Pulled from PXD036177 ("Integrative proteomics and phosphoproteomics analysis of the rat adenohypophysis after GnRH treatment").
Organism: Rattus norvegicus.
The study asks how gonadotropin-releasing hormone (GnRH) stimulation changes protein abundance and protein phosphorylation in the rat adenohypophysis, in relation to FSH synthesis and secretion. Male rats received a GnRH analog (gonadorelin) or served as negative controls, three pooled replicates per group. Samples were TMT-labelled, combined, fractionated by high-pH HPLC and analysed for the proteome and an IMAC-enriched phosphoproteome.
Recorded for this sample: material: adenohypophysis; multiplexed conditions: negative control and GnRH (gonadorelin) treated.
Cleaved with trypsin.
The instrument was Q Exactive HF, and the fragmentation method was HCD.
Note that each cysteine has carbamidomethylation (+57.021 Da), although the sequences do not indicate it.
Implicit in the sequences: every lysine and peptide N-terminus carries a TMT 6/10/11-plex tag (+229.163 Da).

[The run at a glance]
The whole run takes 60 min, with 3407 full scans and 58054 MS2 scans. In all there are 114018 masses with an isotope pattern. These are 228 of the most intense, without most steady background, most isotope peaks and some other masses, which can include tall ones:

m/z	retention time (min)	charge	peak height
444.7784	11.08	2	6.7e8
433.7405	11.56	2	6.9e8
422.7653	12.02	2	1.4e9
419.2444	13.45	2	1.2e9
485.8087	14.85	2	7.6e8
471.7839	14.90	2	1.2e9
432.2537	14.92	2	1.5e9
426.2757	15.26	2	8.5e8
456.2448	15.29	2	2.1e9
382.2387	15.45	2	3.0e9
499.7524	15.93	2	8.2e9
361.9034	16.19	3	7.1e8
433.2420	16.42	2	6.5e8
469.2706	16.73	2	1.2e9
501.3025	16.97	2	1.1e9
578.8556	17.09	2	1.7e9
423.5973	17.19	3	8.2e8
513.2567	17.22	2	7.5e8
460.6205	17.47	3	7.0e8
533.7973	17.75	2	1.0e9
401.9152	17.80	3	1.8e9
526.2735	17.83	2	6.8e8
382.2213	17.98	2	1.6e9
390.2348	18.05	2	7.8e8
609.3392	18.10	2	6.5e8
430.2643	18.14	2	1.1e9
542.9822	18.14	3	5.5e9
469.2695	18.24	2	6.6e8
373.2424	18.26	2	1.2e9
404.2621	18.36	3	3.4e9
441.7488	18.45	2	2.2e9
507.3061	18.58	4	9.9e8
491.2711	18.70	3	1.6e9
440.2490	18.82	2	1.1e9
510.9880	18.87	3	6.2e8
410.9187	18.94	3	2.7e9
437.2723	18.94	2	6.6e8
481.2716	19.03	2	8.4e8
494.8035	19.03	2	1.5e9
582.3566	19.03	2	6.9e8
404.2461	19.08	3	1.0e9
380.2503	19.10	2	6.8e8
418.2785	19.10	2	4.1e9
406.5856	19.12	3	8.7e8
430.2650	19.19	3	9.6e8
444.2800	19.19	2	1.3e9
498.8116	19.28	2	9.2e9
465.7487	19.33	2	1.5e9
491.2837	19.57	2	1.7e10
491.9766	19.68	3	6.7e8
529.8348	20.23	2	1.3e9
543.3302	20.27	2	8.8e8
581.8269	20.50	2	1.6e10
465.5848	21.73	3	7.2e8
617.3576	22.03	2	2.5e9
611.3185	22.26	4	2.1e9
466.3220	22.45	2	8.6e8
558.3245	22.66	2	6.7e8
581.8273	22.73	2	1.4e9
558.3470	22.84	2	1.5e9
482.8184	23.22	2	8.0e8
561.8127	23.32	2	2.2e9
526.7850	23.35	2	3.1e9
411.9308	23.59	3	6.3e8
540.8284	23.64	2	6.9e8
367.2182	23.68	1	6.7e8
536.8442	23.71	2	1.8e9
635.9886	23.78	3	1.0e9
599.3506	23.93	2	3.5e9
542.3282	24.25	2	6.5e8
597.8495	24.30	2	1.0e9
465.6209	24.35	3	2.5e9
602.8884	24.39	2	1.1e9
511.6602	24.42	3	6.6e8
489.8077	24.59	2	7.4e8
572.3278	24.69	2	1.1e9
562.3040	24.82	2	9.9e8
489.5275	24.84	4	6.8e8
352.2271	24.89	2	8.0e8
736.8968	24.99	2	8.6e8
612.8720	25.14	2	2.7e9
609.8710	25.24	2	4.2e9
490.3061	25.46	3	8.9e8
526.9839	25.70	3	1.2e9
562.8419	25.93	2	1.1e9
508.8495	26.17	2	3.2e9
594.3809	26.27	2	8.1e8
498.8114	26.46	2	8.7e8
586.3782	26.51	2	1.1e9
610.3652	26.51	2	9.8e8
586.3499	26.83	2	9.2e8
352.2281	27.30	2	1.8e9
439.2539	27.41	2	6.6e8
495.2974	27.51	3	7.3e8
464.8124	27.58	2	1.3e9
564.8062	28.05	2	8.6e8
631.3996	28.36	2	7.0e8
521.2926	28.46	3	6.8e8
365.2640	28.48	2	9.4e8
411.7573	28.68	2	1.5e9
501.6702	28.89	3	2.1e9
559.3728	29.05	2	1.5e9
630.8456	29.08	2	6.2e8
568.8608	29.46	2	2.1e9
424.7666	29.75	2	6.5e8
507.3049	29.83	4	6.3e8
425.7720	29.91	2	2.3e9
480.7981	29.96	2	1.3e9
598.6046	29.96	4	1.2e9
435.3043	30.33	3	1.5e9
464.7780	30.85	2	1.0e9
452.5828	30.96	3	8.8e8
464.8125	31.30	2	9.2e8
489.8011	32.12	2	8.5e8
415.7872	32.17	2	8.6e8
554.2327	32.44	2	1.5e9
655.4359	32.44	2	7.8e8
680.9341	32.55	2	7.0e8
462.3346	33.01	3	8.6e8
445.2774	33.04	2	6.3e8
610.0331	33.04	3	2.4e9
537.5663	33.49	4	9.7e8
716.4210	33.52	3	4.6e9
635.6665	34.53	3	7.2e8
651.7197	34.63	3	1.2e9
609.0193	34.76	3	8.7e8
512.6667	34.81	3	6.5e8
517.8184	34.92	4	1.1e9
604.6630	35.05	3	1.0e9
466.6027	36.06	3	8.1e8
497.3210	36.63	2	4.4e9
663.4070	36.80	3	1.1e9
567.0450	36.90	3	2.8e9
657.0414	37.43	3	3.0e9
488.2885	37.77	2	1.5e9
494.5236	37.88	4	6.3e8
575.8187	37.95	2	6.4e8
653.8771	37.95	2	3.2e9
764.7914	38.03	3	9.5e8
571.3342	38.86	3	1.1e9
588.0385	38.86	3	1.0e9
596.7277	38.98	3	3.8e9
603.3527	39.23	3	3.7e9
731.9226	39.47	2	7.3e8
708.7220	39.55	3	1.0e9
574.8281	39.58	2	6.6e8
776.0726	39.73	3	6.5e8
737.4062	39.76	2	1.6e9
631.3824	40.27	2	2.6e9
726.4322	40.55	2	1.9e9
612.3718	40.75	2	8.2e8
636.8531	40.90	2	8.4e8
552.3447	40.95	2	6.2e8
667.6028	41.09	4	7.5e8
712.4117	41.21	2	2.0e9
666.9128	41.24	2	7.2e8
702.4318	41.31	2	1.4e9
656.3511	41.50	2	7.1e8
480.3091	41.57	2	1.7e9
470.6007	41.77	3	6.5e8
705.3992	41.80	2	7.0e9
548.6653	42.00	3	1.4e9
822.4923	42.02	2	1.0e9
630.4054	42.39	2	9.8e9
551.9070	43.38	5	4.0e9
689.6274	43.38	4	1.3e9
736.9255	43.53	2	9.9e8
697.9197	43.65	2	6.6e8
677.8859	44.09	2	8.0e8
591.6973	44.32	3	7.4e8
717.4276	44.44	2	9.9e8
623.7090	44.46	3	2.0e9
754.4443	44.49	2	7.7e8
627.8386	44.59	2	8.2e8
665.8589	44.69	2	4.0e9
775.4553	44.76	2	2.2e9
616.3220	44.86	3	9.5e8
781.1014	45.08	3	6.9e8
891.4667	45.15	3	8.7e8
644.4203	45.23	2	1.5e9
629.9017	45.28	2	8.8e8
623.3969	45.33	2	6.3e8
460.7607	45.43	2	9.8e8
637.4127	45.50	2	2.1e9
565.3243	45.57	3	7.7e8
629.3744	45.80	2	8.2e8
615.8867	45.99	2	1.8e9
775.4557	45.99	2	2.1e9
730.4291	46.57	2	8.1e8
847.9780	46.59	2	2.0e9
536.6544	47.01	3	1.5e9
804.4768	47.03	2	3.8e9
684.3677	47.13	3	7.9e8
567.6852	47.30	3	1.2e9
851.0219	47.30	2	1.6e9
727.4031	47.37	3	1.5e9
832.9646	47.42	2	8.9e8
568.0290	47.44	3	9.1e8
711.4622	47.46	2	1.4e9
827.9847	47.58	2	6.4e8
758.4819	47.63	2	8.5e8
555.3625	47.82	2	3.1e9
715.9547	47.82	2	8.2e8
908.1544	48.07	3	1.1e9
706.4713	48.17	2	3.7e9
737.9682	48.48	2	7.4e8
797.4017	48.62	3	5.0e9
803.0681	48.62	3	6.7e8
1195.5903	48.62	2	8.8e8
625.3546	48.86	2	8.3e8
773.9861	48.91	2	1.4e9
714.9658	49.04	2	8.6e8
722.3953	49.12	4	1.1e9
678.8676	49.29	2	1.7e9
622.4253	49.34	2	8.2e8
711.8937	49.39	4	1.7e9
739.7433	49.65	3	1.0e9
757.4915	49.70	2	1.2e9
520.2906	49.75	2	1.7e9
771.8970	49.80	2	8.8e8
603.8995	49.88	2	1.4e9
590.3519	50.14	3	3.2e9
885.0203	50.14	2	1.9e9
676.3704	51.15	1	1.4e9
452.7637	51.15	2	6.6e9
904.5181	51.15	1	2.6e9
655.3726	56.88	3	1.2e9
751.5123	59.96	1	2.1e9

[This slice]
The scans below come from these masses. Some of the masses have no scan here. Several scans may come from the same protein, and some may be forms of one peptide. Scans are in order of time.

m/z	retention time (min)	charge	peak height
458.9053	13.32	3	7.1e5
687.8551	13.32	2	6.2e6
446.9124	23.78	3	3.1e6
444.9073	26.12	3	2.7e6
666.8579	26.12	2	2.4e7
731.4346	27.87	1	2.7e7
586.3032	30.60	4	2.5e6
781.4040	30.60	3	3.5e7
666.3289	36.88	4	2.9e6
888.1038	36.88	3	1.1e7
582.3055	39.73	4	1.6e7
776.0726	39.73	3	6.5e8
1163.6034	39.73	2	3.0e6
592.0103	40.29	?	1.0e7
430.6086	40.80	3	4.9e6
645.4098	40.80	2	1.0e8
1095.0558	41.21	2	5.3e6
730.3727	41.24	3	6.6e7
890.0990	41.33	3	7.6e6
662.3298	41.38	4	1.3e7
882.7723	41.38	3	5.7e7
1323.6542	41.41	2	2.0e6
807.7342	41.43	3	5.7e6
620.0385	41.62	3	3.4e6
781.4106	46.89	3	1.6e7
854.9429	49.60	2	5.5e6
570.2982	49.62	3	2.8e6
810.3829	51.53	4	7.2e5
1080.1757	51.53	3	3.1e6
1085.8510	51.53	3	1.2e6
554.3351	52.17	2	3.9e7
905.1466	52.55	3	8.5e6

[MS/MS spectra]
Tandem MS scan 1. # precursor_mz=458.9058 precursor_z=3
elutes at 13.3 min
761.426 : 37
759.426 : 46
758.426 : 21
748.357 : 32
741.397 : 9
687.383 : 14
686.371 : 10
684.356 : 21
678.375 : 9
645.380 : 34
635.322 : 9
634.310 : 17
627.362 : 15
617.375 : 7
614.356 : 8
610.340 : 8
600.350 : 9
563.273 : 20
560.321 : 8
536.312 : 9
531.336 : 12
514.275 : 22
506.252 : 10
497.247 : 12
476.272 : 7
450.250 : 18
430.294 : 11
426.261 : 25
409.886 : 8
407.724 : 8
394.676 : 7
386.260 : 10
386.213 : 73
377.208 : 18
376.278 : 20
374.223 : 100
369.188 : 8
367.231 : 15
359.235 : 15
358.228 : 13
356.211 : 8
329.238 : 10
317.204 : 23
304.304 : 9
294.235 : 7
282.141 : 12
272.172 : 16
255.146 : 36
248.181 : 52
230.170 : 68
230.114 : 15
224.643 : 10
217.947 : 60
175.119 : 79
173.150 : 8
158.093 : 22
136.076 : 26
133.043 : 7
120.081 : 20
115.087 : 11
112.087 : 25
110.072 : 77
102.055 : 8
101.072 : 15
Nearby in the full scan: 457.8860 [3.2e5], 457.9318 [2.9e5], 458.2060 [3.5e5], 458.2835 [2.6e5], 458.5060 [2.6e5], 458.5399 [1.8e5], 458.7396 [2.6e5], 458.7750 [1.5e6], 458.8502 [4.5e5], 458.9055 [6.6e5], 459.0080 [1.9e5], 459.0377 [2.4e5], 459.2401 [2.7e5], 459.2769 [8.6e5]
Match: M[+15.9949]EGANIQPNR
Chance of being right: 99%
Peak identities:
175.119 y1
386.213 y3
514.275 y4
627.362 y5
741.397 y6
377.208 b1
506.252 b2
563.273 b3
634.310 b4
748.357 b5
158.093 y1-NH3
369.188 y3-NH3
497.247 y4-NH3
610.340 y5-NH3
684.356 b5-CH4SO
101.072 imm. Q
102.055 imm. E
112.087 imm. R-NH3
230.170 tag ion

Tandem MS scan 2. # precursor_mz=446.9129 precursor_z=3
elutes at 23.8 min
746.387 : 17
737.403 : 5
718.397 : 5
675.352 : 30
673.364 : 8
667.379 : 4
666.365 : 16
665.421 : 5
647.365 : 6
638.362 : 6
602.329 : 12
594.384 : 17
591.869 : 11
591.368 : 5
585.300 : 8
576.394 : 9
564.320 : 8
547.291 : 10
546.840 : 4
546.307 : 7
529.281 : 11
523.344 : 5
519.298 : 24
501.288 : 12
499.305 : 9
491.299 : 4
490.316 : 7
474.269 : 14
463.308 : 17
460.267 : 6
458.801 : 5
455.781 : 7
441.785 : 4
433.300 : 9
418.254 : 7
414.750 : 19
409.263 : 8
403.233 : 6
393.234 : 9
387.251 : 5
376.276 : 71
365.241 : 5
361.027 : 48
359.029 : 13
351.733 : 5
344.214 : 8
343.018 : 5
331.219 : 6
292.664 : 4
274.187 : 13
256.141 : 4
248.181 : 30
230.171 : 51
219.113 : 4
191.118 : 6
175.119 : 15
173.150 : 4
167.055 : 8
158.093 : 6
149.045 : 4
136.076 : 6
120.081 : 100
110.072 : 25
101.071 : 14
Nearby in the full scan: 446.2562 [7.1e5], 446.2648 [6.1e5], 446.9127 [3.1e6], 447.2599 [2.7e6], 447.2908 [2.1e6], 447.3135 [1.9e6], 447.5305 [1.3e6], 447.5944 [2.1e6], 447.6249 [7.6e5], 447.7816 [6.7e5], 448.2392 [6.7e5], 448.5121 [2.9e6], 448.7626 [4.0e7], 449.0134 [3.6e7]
Match: STTFAQAEVR
Chance of being right: 99%
Peak identities:
175.119 y1
274.187 y2
403.233 y3
474.269 y4
602.329 y5
673.364 y6
418.254 b2
519.298 b3
666.365 b4
737.403 b5
158.093 y1-NH3
585.300 y5-NH3
292.664 y5-H2O++
501.288 b3-H2O
491.299 a3
101.071 imm. Q
120.081 imm. F
230.171 tag ion

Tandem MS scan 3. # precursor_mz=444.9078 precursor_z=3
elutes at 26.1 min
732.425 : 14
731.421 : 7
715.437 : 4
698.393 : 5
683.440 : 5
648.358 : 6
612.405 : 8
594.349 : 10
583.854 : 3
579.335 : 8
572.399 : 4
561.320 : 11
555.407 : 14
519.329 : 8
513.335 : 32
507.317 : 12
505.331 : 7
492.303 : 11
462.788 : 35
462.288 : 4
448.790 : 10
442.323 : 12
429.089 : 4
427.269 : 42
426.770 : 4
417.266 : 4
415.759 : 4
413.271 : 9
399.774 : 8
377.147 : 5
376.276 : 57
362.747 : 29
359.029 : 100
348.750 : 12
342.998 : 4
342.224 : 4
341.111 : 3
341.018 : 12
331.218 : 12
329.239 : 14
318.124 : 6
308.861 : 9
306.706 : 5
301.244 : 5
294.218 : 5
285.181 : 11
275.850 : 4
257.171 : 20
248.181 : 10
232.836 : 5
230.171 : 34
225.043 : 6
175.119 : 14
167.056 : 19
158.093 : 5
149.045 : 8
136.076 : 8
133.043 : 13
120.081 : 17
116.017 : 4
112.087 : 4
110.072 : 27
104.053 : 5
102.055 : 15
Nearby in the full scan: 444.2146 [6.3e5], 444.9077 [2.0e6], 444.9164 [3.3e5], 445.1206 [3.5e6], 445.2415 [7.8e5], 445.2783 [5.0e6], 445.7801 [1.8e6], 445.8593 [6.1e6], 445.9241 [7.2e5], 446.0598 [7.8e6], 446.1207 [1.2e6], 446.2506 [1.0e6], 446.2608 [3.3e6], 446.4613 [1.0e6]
Match: VYSCSMK
Chance of being right: 99%
Peak identities:
376.276 y1
507.317 y2
594.349 y3
329.239 b1
492.303 b2
579.335 b3
561.320 b3-H2O
301.244 a1
104.053 imm. M
133.043 imm. C(cam)
136.076 imm. Y
230.171 tag ion

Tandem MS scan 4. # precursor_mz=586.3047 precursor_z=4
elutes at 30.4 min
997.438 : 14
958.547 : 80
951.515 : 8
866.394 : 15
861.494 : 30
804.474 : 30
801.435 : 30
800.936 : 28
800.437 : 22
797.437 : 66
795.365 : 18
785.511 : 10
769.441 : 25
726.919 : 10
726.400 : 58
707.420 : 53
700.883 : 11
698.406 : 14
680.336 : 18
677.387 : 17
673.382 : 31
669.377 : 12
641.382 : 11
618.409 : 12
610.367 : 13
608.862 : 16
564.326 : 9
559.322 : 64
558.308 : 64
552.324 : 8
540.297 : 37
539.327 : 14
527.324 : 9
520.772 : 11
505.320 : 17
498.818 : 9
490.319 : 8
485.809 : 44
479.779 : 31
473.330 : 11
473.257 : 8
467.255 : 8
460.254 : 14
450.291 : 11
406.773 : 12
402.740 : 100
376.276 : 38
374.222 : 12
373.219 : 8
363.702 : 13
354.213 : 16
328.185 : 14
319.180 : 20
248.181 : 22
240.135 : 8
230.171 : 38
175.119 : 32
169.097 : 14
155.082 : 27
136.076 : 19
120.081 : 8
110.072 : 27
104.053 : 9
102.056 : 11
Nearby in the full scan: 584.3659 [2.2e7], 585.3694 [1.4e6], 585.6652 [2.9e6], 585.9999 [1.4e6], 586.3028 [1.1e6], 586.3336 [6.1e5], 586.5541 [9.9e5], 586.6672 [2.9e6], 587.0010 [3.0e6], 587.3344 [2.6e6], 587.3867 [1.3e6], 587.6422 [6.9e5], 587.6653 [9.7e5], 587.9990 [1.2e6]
Match: SKPGAAM[+15.9949]VEMADGYAVDR
Chance of being right: 99%
Peak identities:
175.119 y1
460.254 y4
680.336 y6
795.365 y7
866.394 y8
997.438 y9
450.291 b5++
485.809 b6++
559.322 b7++
608.862 b8++
673.382 b9++
102.056 imm. E
104.053 imm. M
136.076 imm. Y
230.171 tag ion

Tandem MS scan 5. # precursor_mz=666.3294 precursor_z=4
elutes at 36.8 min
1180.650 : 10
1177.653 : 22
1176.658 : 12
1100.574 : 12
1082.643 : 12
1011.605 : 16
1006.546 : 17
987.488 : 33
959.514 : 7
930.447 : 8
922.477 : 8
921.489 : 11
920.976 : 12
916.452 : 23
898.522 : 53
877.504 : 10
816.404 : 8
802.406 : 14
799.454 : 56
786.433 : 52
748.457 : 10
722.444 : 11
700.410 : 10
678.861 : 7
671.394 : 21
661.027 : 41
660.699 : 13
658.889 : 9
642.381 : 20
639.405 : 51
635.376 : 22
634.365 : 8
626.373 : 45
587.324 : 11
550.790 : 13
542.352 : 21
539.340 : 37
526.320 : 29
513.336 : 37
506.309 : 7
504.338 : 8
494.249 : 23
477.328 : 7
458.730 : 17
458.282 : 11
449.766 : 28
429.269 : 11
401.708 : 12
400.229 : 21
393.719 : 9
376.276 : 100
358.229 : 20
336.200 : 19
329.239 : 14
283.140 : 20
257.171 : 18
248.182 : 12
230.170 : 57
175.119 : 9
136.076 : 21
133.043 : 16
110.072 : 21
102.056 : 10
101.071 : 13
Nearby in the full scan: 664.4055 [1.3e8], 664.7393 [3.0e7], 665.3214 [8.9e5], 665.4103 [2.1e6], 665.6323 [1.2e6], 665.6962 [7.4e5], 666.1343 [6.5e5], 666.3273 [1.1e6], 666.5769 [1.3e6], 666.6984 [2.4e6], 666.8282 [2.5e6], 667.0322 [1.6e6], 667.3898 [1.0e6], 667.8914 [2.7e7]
Match: QPAIM[+15.9949]PGQSYGLEDGSCSYK
Chance of being right: 90%
Peak identities:
376.276 y1
539.340 y2
626.373 y3
930.447 y6
358.229 b1
526.320 b3
639.405 b4
786.433 b5
722.444 b5-CH4SO
283.140 internal-PGQ
101.071 imm. Q
102.056 imm. E
133.043 imm. C(cam)
136.076 imm. Y
230.170 tag ion

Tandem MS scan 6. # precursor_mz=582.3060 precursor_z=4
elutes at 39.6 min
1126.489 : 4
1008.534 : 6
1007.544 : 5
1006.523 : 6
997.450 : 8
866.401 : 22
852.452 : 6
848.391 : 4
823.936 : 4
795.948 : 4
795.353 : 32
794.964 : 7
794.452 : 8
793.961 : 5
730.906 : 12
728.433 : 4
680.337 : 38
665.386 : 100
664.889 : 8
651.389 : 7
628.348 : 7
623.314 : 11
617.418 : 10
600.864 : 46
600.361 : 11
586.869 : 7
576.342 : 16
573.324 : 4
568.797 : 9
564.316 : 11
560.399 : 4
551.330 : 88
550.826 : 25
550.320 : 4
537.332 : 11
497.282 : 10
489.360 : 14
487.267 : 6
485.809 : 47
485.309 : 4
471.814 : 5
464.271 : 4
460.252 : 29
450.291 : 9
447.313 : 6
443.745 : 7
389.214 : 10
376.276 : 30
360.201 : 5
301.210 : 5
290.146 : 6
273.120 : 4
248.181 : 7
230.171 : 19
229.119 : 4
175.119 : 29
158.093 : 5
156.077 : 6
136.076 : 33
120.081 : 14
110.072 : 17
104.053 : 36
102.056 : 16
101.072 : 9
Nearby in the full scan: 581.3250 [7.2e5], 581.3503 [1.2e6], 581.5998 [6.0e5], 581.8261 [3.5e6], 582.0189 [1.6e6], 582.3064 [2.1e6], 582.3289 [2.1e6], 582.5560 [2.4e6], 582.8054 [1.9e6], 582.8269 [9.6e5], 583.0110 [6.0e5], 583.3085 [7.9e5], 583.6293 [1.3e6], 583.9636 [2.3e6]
Against scan 4, this peptide measures about 15.99 Da lighter. Recurring here: scan 4's b5++, b6++, y1, y4, y6, y8 and y9. Moved by the same mass, divided by the ion's charge: that scan's b7++ to 551.330, b8++ to 600.864, b9++ to 665.386.
Match: SKPGAAMVEMADGYAVDR
Chance of being right: 99%
Peak identities:
175.119 y1
290.146 y2
389.214 y3
460.252 y4
623.314 y5
680.337 y6
866.401 y8
997.450 y9
1126.489 y10
450.291 b5++
485.809 b6++
551.330 b7++
600.864 b8++
665.386 b9++
730.906 b10++
823.936 b12++
852.452 b13++
158.093 y1-NH3
273.120 y2-NH3
848.391 y8-H2O
229.119 internal-VE
102.056 imm. E
104.053 imm. M
136.076 imm. Y
230.171 tag ion

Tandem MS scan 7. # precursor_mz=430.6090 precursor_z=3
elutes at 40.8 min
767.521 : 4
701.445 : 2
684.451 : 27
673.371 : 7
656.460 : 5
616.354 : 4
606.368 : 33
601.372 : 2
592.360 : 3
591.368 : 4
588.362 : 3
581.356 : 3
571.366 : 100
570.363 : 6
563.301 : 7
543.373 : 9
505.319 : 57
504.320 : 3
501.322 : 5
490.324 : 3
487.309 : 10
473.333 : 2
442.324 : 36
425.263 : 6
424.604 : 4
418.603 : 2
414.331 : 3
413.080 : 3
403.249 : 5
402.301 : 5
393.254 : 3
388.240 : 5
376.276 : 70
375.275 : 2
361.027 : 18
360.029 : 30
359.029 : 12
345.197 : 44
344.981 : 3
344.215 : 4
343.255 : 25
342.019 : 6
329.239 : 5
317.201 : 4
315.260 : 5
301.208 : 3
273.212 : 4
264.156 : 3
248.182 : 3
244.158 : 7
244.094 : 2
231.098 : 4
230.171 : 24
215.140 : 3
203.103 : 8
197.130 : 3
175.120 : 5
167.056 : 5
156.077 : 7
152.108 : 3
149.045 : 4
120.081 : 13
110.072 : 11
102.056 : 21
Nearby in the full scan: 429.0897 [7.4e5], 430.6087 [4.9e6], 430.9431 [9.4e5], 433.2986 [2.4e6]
Match: LVELTEK
Chance of being right: 99%
Peak identities:
376.276 y1
505.319 y2
606.368 y3
343.255 b1
442.324 b2
571.366 b3
684.451 b4
487.309 y2-H2O
244.158 y2-H2O++
588.362 y3-H2O
701.445 y4-H2O
315.260 a1
414.331 a2
543.373 a3
656.460 a4
424.604 precursor-H2O+++
197.130 internal-LT-H2O
203.103 internal-TE-CO
215.140 internal-LT
231.098 internal-TE
102.056 imm. E
230.171 tag ion

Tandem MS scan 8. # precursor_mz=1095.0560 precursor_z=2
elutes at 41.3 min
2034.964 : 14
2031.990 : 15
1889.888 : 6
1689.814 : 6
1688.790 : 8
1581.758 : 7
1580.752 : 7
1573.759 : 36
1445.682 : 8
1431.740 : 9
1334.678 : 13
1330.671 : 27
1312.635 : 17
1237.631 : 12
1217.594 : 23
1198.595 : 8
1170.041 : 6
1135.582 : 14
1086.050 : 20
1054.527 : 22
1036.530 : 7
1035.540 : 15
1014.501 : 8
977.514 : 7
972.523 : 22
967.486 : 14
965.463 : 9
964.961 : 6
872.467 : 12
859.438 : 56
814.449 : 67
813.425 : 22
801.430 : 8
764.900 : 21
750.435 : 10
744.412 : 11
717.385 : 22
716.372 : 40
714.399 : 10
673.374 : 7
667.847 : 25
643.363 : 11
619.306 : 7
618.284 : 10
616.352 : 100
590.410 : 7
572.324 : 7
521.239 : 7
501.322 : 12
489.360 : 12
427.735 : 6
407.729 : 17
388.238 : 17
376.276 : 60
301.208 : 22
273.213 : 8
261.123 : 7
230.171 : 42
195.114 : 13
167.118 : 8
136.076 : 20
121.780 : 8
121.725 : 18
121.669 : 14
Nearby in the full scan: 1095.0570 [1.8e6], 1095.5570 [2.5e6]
Match: ASLN[+0.9840]GADIYSGCCTLK
Chance of being right: 99%
Peak identities:
376.276 y1
489.360 y2
590.410 y3
750.435 y4
967.486 y6
1054.527 y7
1217.594 y8
1330.671 y9
1445.682 y10
1573.759 y12
1688.790 y13
301.208 b1
388.238 b2
501.322 b3
616.352 b4
673.374 b5
744.412 b6
859.438 b7
972.523 b8
1135.582 b9
273.213 a1
1086.050 precursor-H2O++
136.076 imm. Y
230.171 tag ion

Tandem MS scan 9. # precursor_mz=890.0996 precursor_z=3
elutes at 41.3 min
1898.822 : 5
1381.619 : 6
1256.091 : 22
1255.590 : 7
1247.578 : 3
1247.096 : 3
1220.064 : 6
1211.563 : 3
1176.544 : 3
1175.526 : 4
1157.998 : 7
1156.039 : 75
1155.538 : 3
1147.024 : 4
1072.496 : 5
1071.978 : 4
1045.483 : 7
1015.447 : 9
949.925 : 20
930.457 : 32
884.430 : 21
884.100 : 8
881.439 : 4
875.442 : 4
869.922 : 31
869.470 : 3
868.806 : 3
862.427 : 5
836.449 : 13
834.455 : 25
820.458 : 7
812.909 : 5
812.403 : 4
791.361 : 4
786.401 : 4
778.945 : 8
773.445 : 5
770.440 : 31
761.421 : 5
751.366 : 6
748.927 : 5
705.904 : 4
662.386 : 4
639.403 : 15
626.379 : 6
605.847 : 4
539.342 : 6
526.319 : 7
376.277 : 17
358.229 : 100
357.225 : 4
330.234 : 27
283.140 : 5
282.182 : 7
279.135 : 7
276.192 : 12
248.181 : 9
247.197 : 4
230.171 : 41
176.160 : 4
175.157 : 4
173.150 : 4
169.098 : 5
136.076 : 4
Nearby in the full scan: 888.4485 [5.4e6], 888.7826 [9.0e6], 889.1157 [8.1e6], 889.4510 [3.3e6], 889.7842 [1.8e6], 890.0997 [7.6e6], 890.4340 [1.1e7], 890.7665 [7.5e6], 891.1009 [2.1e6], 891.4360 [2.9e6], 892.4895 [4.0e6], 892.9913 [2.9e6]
Relative to scan 5, the neutral mass is about 5.99 Da heavier. The peaks in common include that scan's b1, b3, b4, y1, y2, y3 and y6.
Match: QPAIMPGQSYGLEDGSCSYK plus a sodium ion in place of a proton (+21.982 Da), site not determined
Chance of being right: 90%
Peak identities:
376.277 y1
539.342 y2
626.379 y3
786.401 y4
930.457 y6
1045.483 y7
1898.822 y15
949.925 y15++
1015.447 y16++
1071.978 y17++
1156.039 y19++
358.229 b1
526.319 b3
639.403 b4
770.440 b5
1147.024 y19-H2O++
330.234 a1
884.100 precursor-H2O+++
884.430 precursor-NH3+++
169.098 internal-PA
282.182 internal-PAI
283.140 internal-PGQ
136.076 imm. Y
230.171 tag ion

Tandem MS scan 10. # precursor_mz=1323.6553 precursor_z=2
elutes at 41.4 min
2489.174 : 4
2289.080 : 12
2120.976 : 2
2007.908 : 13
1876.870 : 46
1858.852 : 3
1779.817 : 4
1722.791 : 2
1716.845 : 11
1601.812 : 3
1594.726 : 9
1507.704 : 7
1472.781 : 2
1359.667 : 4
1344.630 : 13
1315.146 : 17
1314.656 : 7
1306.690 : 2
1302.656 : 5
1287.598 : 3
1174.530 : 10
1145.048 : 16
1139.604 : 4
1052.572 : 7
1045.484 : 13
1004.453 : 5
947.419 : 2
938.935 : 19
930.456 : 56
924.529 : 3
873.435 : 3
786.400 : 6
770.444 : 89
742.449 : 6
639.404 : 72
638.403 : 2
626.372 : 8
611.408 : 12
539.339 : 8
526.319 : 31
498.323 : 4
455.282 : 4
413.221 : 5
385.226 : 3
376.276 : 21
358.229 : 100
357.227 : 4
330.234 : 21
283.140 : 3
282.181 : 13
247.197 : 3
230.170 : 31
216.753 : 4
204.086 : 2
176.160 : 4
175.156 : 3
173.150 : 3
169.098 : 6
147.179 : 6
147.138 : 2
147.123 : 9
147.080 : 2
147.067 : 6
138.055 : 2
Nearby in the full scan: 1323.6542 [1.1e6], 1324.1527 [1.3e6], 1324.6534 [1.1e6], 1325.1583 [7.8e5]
Relative to scan 5, this peptide measures about 15.99 Da lighter. The peaks in common include scan 5's b1, b3, b4, y1, y2, y3 and y6. Moved by the same mass: scan 5's b5 to 770.444.
Match: QPAIMPGQSYGLEDGSCSYK
Chance of being right: 99%
Peak identities:
376.276 y1
539.339 y2
626.372 y3
786.400 y4
873.435 y5
930.456 y6
1045.484 y7
1174.530 y8
1287.598 y9
1344.630 y10
1507.704 y11
1594.726 y12
1722.791 y13
1779.817 y14
1876.870 y15
938.935 y15++
2007.908 y16
1004.453 y16++
2120.976 y17
2289.080 y19
1145.048 y19++
358.229 b1
455.282 b2
526.319 b3
639.404 b4
770.444 b5
924.529 b7
1052.572 b8
1139.604 b9
1472.781 b12
1601.812 b13
1716.845 b14
1858.852 y15-H2O
330.234 a1
498.323 a3
611.408 a4
742.449 a5
1314.656 precursor-H2O++
1315.146 precursor-NH3++
169.098 internal-PA
282.181 internal-PAI
283.140 internal-PGQ
413.221 internal-PAIM
230.170 tag ion

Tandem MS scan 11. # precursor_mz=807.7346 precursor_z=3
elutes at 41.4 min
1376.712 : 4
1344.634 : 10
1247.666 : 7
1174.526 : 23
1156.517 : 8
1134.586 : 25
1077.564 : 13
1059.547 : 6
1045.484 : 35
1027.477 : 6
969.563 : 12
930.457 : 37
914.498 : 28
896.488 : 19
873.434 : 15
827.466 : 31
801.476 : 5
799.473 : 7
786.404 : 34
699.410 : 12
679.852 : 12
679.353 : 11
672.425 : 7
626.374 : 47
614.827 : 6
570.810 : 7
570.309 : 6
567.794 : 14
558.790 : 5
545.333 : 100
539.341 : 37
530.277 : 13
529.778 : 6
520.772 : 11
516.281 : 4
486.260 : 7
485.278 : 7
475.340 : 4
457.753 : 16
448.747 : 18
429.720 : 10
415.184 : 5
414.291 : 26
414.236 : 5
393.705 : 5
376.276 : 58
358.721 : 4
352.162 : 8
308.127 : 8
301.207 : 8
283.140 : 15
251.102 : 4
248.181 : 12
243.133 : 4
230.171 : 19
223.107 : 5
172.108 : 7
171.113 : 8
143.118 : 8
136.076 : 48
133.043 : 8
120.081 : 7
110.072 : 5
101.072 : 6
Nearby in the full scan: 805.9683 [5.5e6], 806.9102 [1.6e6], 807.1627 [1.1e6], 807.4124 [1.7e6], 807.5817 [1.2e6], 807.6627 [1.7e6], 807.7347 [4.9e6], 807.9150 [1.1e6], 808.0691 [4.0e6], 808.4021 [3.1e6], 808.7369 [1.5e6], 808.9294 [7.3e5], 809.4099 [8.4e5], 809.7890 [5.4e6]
Against scan 10, the neutral mass is about 225.11 Da lighter. The two peak together, so the shorter may have broken off the longer in the ion source. Recurring here: scan 10's y2, y3, y4, y5, y6, y7, y8 and y10. Shifted by that mass: scan 10's b3 to 301.207 (b1 here), b4 to 414.291 (b2 here), b5 to 545.333 (b3 here), b7 to 699.410 (b5 here), b8 to 827.466 (b6 here).
Match: AIMPGQSYGLEDGSCSYK
Chance of being right: 99%
Peak identities:
376.276 y1
539.341 y2
626.374 y3
786.404 y4
393.705 y4++
873.434 y5
930.457 y6
1045.484 y7
1174.526 y8
1344.634 y10
301.207 b1
414.291 b2
545.333 b3
699.410 b5
827.466 b6
914.498 b7
1077.564 b8
1134.586 b9
1247.666 b10
1376.712 b11
1027.477 y7-H2O
1156.517 y8-H2O
896.488 b7-H2O
1059.547 b8-H2O
799.473 a6
143.118 internal-GL-CO
171.113 internal-GL
223.107 internal-SY-CO
243.133 internal-LE
251.102 internal-SY
283.140 internal-PGQ
308.127 internal-SYG
415.184 internal-GLED
101.072 imm. Q
133.043 imm. C(cam)
136.076 imm. Y
230.171 tag ion

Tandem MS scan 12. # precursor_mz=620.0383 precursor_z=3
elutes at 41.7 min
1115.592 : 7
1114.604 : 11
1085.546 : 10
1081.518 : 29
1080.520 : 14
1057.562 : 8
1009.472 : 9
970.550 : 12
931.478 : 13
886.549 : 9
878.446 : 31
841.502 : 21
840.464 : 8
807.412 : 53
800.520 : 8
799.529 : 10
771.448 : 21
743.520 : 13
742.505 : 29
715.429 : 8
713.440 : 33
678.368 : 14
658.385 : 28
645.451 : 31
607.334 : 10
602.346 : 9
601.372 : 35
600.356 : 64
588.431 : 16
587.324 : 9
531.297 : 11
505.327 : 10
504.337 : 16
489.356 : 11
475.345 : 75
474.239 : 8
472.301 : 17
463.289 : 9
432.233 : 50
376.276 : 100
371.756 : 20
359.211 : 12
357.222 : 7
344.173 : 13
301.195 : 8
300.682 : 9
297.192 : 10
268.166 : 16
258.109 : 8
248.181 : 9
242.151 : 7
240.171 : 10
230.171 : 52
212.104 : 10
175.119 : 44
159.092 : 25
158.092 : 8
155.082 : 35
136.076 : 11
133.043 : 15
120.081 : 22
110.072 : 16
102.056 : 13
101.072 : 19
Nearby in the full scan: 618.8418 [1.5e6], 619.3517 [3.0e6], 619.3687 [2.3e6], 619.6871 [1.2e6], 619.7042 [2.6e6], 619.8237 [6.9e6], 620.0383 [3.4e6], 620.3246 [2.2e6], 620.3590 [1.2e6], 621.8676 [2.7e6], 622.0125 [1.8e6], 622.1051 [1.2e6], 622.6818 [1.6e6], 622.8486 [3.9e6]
Match: not identified

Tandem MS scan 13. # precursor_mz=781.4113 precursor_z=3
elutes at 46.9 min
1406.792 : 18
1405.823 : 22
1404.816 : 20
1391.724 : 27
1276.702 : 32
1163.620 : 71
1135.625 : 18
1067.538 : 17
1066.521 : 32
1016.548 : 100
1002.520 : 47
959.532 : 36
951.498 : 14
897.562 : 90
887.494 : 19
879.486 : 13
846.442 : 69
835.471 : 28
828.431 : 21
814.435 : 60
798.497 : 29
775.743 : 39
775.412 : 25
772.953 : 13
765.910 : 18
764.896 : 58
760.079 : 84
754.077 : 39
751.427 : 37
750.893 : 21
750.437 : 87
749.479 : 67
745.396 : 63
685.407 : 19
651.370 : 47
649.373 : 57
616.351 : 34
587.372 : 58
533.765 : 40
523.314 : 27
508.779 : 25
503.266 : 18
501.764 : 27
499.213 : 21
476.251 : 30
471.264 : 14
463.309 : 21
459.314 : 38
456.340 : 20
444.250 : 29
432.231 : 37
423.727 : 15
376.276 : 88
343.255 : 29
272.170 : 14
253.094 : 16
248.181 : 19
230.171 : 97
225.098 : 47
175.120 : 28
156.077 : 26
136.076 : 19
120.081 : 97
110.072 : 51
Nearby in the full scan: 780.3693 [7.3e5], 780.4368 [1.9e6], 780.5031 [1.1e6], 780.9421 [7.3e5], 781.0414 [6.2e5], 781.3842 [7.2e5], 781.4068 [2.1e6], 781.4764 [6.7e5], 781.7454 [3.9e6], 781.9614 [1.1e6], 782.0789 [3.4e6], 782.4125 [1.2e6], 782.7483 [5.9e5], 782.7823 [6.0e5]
Match: SDALETLGFLN[+0.9840]HYQM[+15.9949]K
Chance of being right: 99%
Peak identities:
376.276 y1
523.314 y2
651.370 y3
814.435 y4
951.498 y5
476.251 y5++
1066.521 y6
533.765 y6++
432.231 b2
503.266 b3
616.351 b4
745.396 b5
846.442 b6
959.532 b7
1016.548 b8
1163.620 b9
1276.702 b10
1391.724 b11
764.896 b12++
459.314 y2-CH4SO
587.372 y3-CH4SO
750.437 y4-CH4SO
887.494 y5-CH4SO
444.250 y5-CH4SO++
1002.520 y6-CH4SO
501.764 y6-CH4SO++
828.431 b6-H2O
1135.625 a9
760.079 precursor-CH4SO+++
775.412 precursor-H2O+++
775.743 precursor-NH3+++
225.098 internal-N[+0.9840]H-CO
253.094 internal-N[+0.9840]H
110.072 imm. H
120.081 imm. F
136.076 imm. Y
230.171 tag ion

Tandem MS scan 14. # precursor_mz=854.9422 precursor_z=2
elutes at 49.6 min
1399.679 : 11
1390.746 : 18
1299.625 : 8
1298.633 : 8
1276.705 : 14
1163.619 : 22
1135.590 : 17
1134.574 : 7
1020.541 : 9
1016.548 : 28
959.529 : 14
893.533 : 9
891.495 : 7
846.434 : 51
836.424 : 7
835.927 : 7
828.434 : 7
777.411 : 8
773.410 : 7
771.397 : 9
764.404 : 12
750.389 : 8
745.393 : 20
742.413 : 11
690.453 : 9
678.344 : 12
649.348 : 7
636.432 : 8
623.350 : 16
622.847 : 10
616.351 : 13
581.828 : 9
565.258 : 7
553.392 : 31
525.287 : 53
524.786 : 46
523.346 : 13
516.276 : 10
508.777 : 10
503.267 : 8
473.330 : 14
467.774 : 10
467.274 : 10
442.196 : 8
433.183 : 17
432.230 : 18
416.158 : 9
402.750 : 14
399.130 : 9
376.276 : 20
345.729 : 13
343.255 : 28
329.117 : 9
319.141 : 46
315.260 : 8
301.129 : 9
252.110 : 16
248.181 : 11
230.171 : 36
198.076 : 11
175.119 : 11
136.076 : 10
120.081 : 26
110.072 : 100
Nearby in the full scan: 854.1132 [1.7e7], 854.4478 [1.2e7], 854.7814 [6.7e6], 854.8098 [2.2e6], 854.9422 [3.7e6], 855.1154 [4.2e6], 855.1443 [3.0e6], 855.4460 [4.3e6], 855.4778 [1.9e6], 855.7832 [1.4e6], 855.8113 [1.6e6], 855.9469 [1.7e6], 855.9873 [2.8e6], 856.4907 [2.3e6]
Relative to scan 13, the neutral mass is about 633.34 Da lighter. The peaks in common include that scan's b3, b4, b5, b6, b7, b8, b9 and b10. Shifted by that mass: scan 13's y6 to 433.183 (y3 here).
Match: SDALETLGFLNHY
Chance of being right: 99%
Peak identities:
319.141 y2
433.183 y3
432.230 b2
503.267 b3
616.351 b4
745.393 b5
846.434 b6
959.529 b7
1016.548 b8
1163.619 b9
1276.705 b10
1390.746 b11
764.404 b12++
301.129 y2-H2O
416.158 y3-NH3
828.434 b6-H2O
252.110 internal-NH
110.072 imm. H
120.081 imm. F
136.076 imm. Y
230.171 tag ion

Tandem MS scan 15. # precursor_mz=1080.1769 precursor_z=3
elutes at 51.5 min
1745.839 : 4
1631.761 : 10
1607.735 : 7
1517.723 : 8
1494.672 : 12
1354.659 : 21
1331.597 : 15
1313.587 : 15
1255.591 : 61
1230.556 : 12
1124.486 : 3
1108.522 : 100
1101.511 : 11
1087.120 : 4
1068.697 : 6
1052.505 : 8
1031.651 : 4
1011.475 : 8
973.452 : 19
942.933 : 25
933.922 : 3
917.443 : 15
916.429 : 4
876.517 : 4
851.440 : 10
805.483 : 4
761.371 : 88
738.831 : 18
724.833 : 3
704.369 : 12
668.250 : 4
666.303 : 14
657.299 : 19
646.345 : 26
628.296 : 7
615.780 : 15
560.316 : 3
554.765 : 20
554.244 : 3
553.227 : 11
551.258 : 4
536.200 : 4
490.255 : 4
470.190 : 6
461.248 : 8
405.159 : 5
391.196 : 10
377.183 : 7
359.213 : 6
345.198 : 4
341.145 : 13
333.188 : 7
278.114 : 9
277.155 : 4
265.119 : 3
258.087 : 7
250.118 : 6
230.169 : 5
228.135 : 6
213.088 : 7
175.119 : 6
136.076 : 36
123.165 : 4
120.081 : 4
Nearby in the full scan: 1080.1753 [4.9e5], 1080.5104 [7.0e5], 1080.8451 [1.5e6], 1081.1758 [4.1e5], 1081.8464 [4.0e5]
Match: EMGVDPDQETYINYVFPCFGSVQSAR
Chance of being right: 99%
Peak identities:
175.119 y1
333.188 y3
461.248 y4
560.316 y5
704.369 y7
851.440 y8
1011.475 y9
1108.522 y10
554.765 y10++
1255.591 y11
628.296 y11++
1354.659 y12
1517.723 y13
1631.761 y14
359.213 b1
490.255 b2
646.345 b4
761.371 b5
973.452 b7
1101.511 b8
1230.556 b9
1331.597 b10
1494.672 b11
1607.735 b12
1313.587 b10-H2O
213.088 internal-DP
228.135 internal-IN
250.118 internal-NY-CO
265.119 internal-TY
277.155 internal-YI
278.114 internal-NY
341.145 internal-PDQ
377.183 internal-NYV
391.196 internal-YIN
405.159 internal-FPC
470.190 internal-PDQE
120.081 imm. F
136.076 imm. Y
230.169 tag ion

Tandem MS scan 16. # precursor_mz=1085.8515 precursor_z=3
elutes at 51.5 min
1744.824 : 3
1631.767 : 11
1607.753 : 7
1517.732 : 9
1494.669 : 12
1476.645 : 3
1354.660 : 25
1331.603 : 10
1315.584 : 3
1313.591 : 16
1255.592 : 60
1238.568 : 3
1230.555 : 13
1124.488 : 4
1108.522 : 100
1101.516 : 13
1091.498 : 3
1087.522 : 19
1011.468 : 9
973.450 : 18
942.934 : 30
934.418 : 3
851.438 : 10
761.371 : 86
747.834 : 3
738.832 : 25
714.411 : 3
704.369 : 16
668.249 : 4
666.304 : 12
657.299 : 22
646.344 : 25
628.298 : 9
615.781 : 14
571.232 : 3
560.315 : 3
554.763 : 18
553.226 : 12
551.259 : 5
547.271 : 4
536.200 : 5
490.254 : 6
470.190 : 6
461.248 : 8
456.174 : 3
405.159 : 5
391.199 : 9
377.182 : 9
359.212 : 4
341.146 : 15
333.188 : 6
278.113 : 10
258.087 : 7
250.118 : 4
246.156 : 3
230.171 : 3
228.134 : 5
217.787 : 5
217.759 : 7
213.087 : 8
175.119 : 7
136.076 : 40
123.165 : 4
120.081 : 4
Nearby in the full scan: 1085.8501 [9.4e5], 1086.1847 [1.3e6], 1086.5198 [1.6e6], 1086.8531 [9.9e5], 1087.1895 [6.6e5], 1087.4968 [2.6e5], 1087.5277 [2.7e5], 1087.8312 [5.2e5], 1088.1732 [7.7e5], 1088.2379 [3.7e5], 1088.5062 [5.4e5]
Match: EMGVDPDQETYINYVFP[+15.9949]CFGSVQSAR selected as M+1
Chance of being right: 90%
Peak identities:
175.119 y1
246.156 y2
333.188 y3
461.248 y4
560.315 y5
704.369 y7
851.438 y8
1011.468 y9
359.212 b1
490.254 b2
547.271 b3
646.344 b4
761.371 b5
973.450 b7
1101.516 b8
1230.555 b9
1331.603 b10
1494.669 b11
1607.753 b12
1238.568 y21-H2O++
1313.591 b10-H2O
1476.645 b11-H2O
341.146 internal-PDQ
377.182 internal-NYV
391.199 internal-YIN
456.174 internal-DPDQ
470.190 internal-PDQE
120.081 imm. F
136.076 imm. Y
230.171 tag ion

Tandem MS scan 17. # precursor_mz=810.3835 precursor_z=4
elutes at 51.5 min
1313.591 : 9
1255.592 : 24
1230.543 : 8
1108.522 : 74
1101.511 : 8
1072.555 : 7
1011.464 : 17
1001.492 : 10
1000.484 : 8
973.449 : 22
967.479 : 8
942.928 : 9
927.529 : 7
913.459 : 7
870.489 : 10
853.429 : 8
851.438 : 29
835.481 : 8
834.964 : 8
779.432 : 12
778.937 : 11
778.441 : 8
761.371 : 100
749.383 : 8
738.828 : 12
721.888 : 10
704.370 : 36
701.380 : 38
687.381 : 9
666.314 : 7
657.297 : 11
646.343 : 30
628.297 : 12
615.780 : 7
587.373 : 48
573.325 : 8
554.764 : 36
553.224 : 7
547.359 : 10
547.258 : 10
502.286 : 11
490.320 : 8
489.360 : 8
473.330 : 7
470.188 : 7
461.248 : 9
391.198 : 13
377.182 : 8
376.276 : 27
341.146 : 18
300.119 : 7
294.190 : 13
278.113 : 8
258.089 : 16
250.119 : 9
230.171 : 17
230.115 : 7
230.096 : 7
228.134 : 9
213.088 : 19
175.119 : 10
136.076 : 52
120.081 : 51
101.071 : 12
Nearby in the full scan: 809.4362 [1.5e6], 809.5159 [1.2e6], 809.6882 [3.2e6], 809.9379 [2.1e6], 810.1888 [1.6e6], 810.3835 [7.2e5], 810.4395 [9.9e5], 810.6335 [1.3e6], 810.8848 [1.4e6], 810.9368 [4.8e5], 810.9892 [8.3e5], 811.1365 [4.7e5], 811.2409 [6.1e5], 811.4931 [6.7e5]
Same neutral mass as scan 15, in a different charge state and at about the same time. The peaks in common include scan 15's y4, y7, y8, y9, y10, y10++, y11 and y11++.
Match: EMGVDPDQETYINYVFPCFGSVQSAR
Chance of being right: 90%
Peak identities:
175.119 y1
461.248 y4
704.370 y7
851.438 y8
1011.464 y9
1108.522 y10
554.764 y10++
1255.592 y11
628.297 y11++
646.343 b4
761.371 b5
973.449 b7
1101.511 b8
1230.543 b9
1313.591 b10-H2O
213.088 internal-DP
228.134 internal-IN
230.096 internal-PC-CO
250.119 internal-NY-CO
258.089 internal-PC
278.113 internal-NY
341.146 internal-PDQ
377.182 internal-NYV
391.198 internal-YIN
470.188 internal-PDQE
101.071 imm. Q
120.081 imm. F
136.076 imm. Y
230.171 tag ion

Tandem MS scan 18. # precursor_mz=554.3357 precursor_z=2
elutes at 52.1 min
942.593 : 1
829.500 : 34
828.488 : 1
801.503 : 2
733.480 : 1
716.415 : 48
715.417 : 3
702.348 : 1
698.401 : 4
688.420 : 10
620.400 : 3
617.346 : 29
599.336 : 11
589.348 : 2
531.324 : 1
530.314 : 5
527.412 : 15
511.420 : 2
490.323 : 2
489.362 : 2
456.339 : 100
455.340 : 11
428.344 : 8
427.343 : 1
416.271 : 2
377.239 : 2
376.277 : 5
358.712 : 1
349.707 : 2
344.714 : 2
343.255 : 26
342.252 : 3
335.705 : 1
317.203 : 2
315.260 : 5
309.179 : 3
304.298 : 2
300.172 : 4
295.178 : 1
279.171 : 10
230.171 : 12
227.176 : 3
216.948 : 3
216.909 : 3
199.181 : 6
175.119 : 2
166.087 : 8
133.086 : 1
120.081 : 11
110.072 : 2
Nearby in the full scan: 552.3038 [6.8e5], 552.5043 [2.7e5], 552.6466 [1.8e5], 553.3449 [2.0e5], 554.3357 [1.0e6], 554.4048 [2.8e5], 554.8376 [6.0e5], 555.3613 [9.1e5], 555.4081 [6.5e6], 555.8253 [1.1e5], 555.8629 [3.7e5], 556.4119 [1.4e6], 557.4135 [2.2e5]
Match: SVNSVLLF
Chance of being right: 99%
Peak identities:
166.087 y1
279.171 y2
317.203 b1
416.271 b2
530.314 b3
617.346 b4
716.415 b5
829.500 b6
599.336 b4-H2O
698.401 b5-H2O
589.348 a4
688.420 a5
801.503 a6
120.081 imm. F
230.171 tag ion

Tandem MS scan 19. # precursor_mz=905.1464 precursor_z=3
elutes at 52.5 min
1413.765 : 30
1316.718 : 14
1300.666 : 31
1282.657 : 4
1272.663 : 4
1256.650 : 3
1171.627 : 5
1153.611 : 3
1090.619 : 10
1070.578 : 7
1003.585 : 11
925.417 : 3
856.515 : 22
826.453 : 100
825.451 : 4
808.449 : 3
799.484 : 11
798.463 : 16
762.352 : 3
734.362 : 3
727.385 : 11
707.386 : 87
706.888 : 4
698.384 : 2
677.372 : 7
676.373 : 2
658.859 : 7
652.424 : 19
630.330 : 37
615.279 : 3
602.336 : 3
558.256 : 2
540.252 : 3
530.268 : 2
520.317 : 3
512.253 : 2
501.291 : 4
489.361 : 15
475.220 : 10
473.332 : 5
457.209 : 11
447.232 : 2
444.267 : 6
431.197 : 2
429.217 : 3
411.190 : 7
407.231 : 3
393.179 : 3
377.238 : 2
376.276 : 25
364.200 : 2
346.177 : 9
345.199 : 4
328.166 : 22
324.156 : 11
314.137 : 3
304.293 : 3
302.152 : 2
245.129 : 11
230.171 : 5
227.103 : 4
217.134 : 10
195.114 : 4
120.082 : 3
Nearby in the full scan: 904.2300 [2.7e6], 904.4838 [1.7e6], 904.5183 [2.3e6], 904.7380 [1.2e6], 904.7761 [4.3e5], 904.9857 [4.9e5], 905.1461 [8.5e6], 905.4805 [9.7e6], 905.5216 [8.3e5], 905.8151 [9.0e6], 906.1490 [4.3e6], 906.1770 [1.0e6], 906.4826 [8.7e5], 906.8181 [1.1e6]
Match: DVGEPVPFTEPPESFGFYIK
Chance of being right: 99%
Peak identities:
376.276 y1
489.361 y2
652.424 y3
856.515 y5
1003.585 y6
1090.619 y7
1316.718 y9
658.859 y9++
1413.765 y10
707.386 y10++
345.199 b1
444.267 b2
501.291 b3
630.330 b4
727.385 b5
826.453 b6
1070.578 b8
1171.627 b9
1300.666 b10
698.384 y10-H2O++
808.449 b6-H2O
1153.611 b9-H2O
1282.657 b10-H2O
602.336 a4
798.463 a6
1272.663 a10
195.114 internal-PP
217.134 internal-PF-CO
227.103 internal-EP
245.129 internal-PF
314.137 internal-PES
324.156 internal-EPP
328.166 internal-PFT-H2O
346.177 internal-PFT
411.190 internal-PPES
475.220 internal-PFTE
558.256 internal-PPESF
615.279 internal-PPESFG
120.082 imm. F
230.171 tag ion

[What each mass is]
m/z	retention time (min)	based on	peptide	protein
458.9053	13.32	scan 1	M[+15.9949]EGANIQPNR	Lrpprc
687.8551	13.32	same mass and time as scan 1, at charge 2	M[+15.9949]EGANIQPNR	Lrpprc
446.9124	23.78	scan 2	STTFAQAEVR	Lrpprc
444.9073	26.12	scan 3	VYSCSMK	Lrpprc
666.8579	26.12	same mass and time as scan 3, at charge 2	VYSCSMK	Lrpprc
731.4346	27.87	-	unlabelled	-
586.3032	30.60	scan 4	SKPGAAM[+15.9949]VEMADGYAVDR	Hnrnpl
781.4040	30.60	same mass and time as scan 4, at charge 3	SKPGAAM[+15.9949]VEMADGYAVDR	Hnrnpl
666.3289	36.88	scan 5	QPAIM[+15.9949]PGQSYGLEDGSCSYK	Hnrnpl
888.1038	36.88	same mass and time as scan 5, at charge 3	QPAIM[+15.9949]PGQSYGLEDGSCSYK	Hnrnpl
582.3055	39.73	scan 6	SKPGAAMVEMADGYAVDR	Hnrnpl
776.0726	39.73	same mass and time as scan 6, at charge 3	SKPGAAMVEMADGYAVDR	Hnrnpl
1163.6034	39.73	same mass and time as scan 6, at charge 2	SKPGAAMVEMADGYAVDR	Hnrnpl
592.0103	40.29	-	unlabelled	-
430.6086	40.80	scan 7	LVELTEK	Lrpprc
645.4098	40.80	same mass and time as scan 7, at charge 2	LVELTEK	Lrpprc
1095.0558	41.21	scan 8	ASLN[+0.9840]GADIYSGCCTLK	Hnrnpl
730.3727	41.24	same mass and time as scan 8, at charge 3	ASLN[+0.9840]GADIYSGCCTLK	Hnrnpl
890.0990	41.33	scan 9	QPAIMPGQSYGLEDGSCSYK with a sodium ion in place of a proton (+21.982 Da); the site is not settled	Hnrnpl
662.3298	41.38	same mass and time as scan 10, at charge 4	QPAIMPGQSYGLEDGSCSYK	Hnrnpl
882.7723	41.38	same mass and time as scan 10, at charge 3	QPAIMPGQSYGLEDGSCSYK	Hnrnpl
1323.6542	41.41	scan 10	QPAIMPGQSYGLEDGSCSYK	Hnrnpl
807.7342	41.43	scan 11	AIMPGQSYGLEDGSCSYK	Hnrnpl
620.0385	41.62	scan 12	unlabelled	-
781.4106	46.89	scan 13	SDALETLGFLN[+0.9840]HYQM[+15.9949]K	Hnrnpl
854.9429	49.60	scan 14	SDALETLGFLNHY	Hnrnpl
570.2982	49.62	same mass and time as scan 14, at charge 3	SDALETLGFLNHY	Hnrnpl
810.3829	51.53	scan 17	EMGVDPDQETYINYVFPCFGSVQSAR	Lrpprc
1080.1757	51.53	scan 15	EMGVDPDQETYINYVFPCFGSVQSAR	Lrpprc
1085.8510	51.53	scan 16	EMGVDPDQETYINYVFP[+15.9949]CFGSVQSAR selected as M+1	Lrpprc
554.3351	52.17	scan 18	SVNSVLLF	Hnrnpl
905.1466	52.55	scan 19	DVGEPVPFTEPPESFGFYIK	Lrpprc

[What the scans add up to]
- Scans 1, 2, 3, 7, 15, 16, 17 and 19: 6 peptides of Leucine-rich PPR motif-containing protein, mitochondrial (Lrpprc, Q5SGE0). These scans cover residues 187-196, 466-491, 503-512, 941-947, 1318-1324 and 1363-1382 of its 1392 residues.
- Scans 4, 5, 6, 8, 9, 10, 11, 13, 14 and 18: 7 peptides of Heterogeneous nuclear ribonucleoprotein L (Hnrnpl, F1LQ48). These scans cover residues 187-194, 246-261, 451-468, 490-509 and 587-602 of its 623 residues.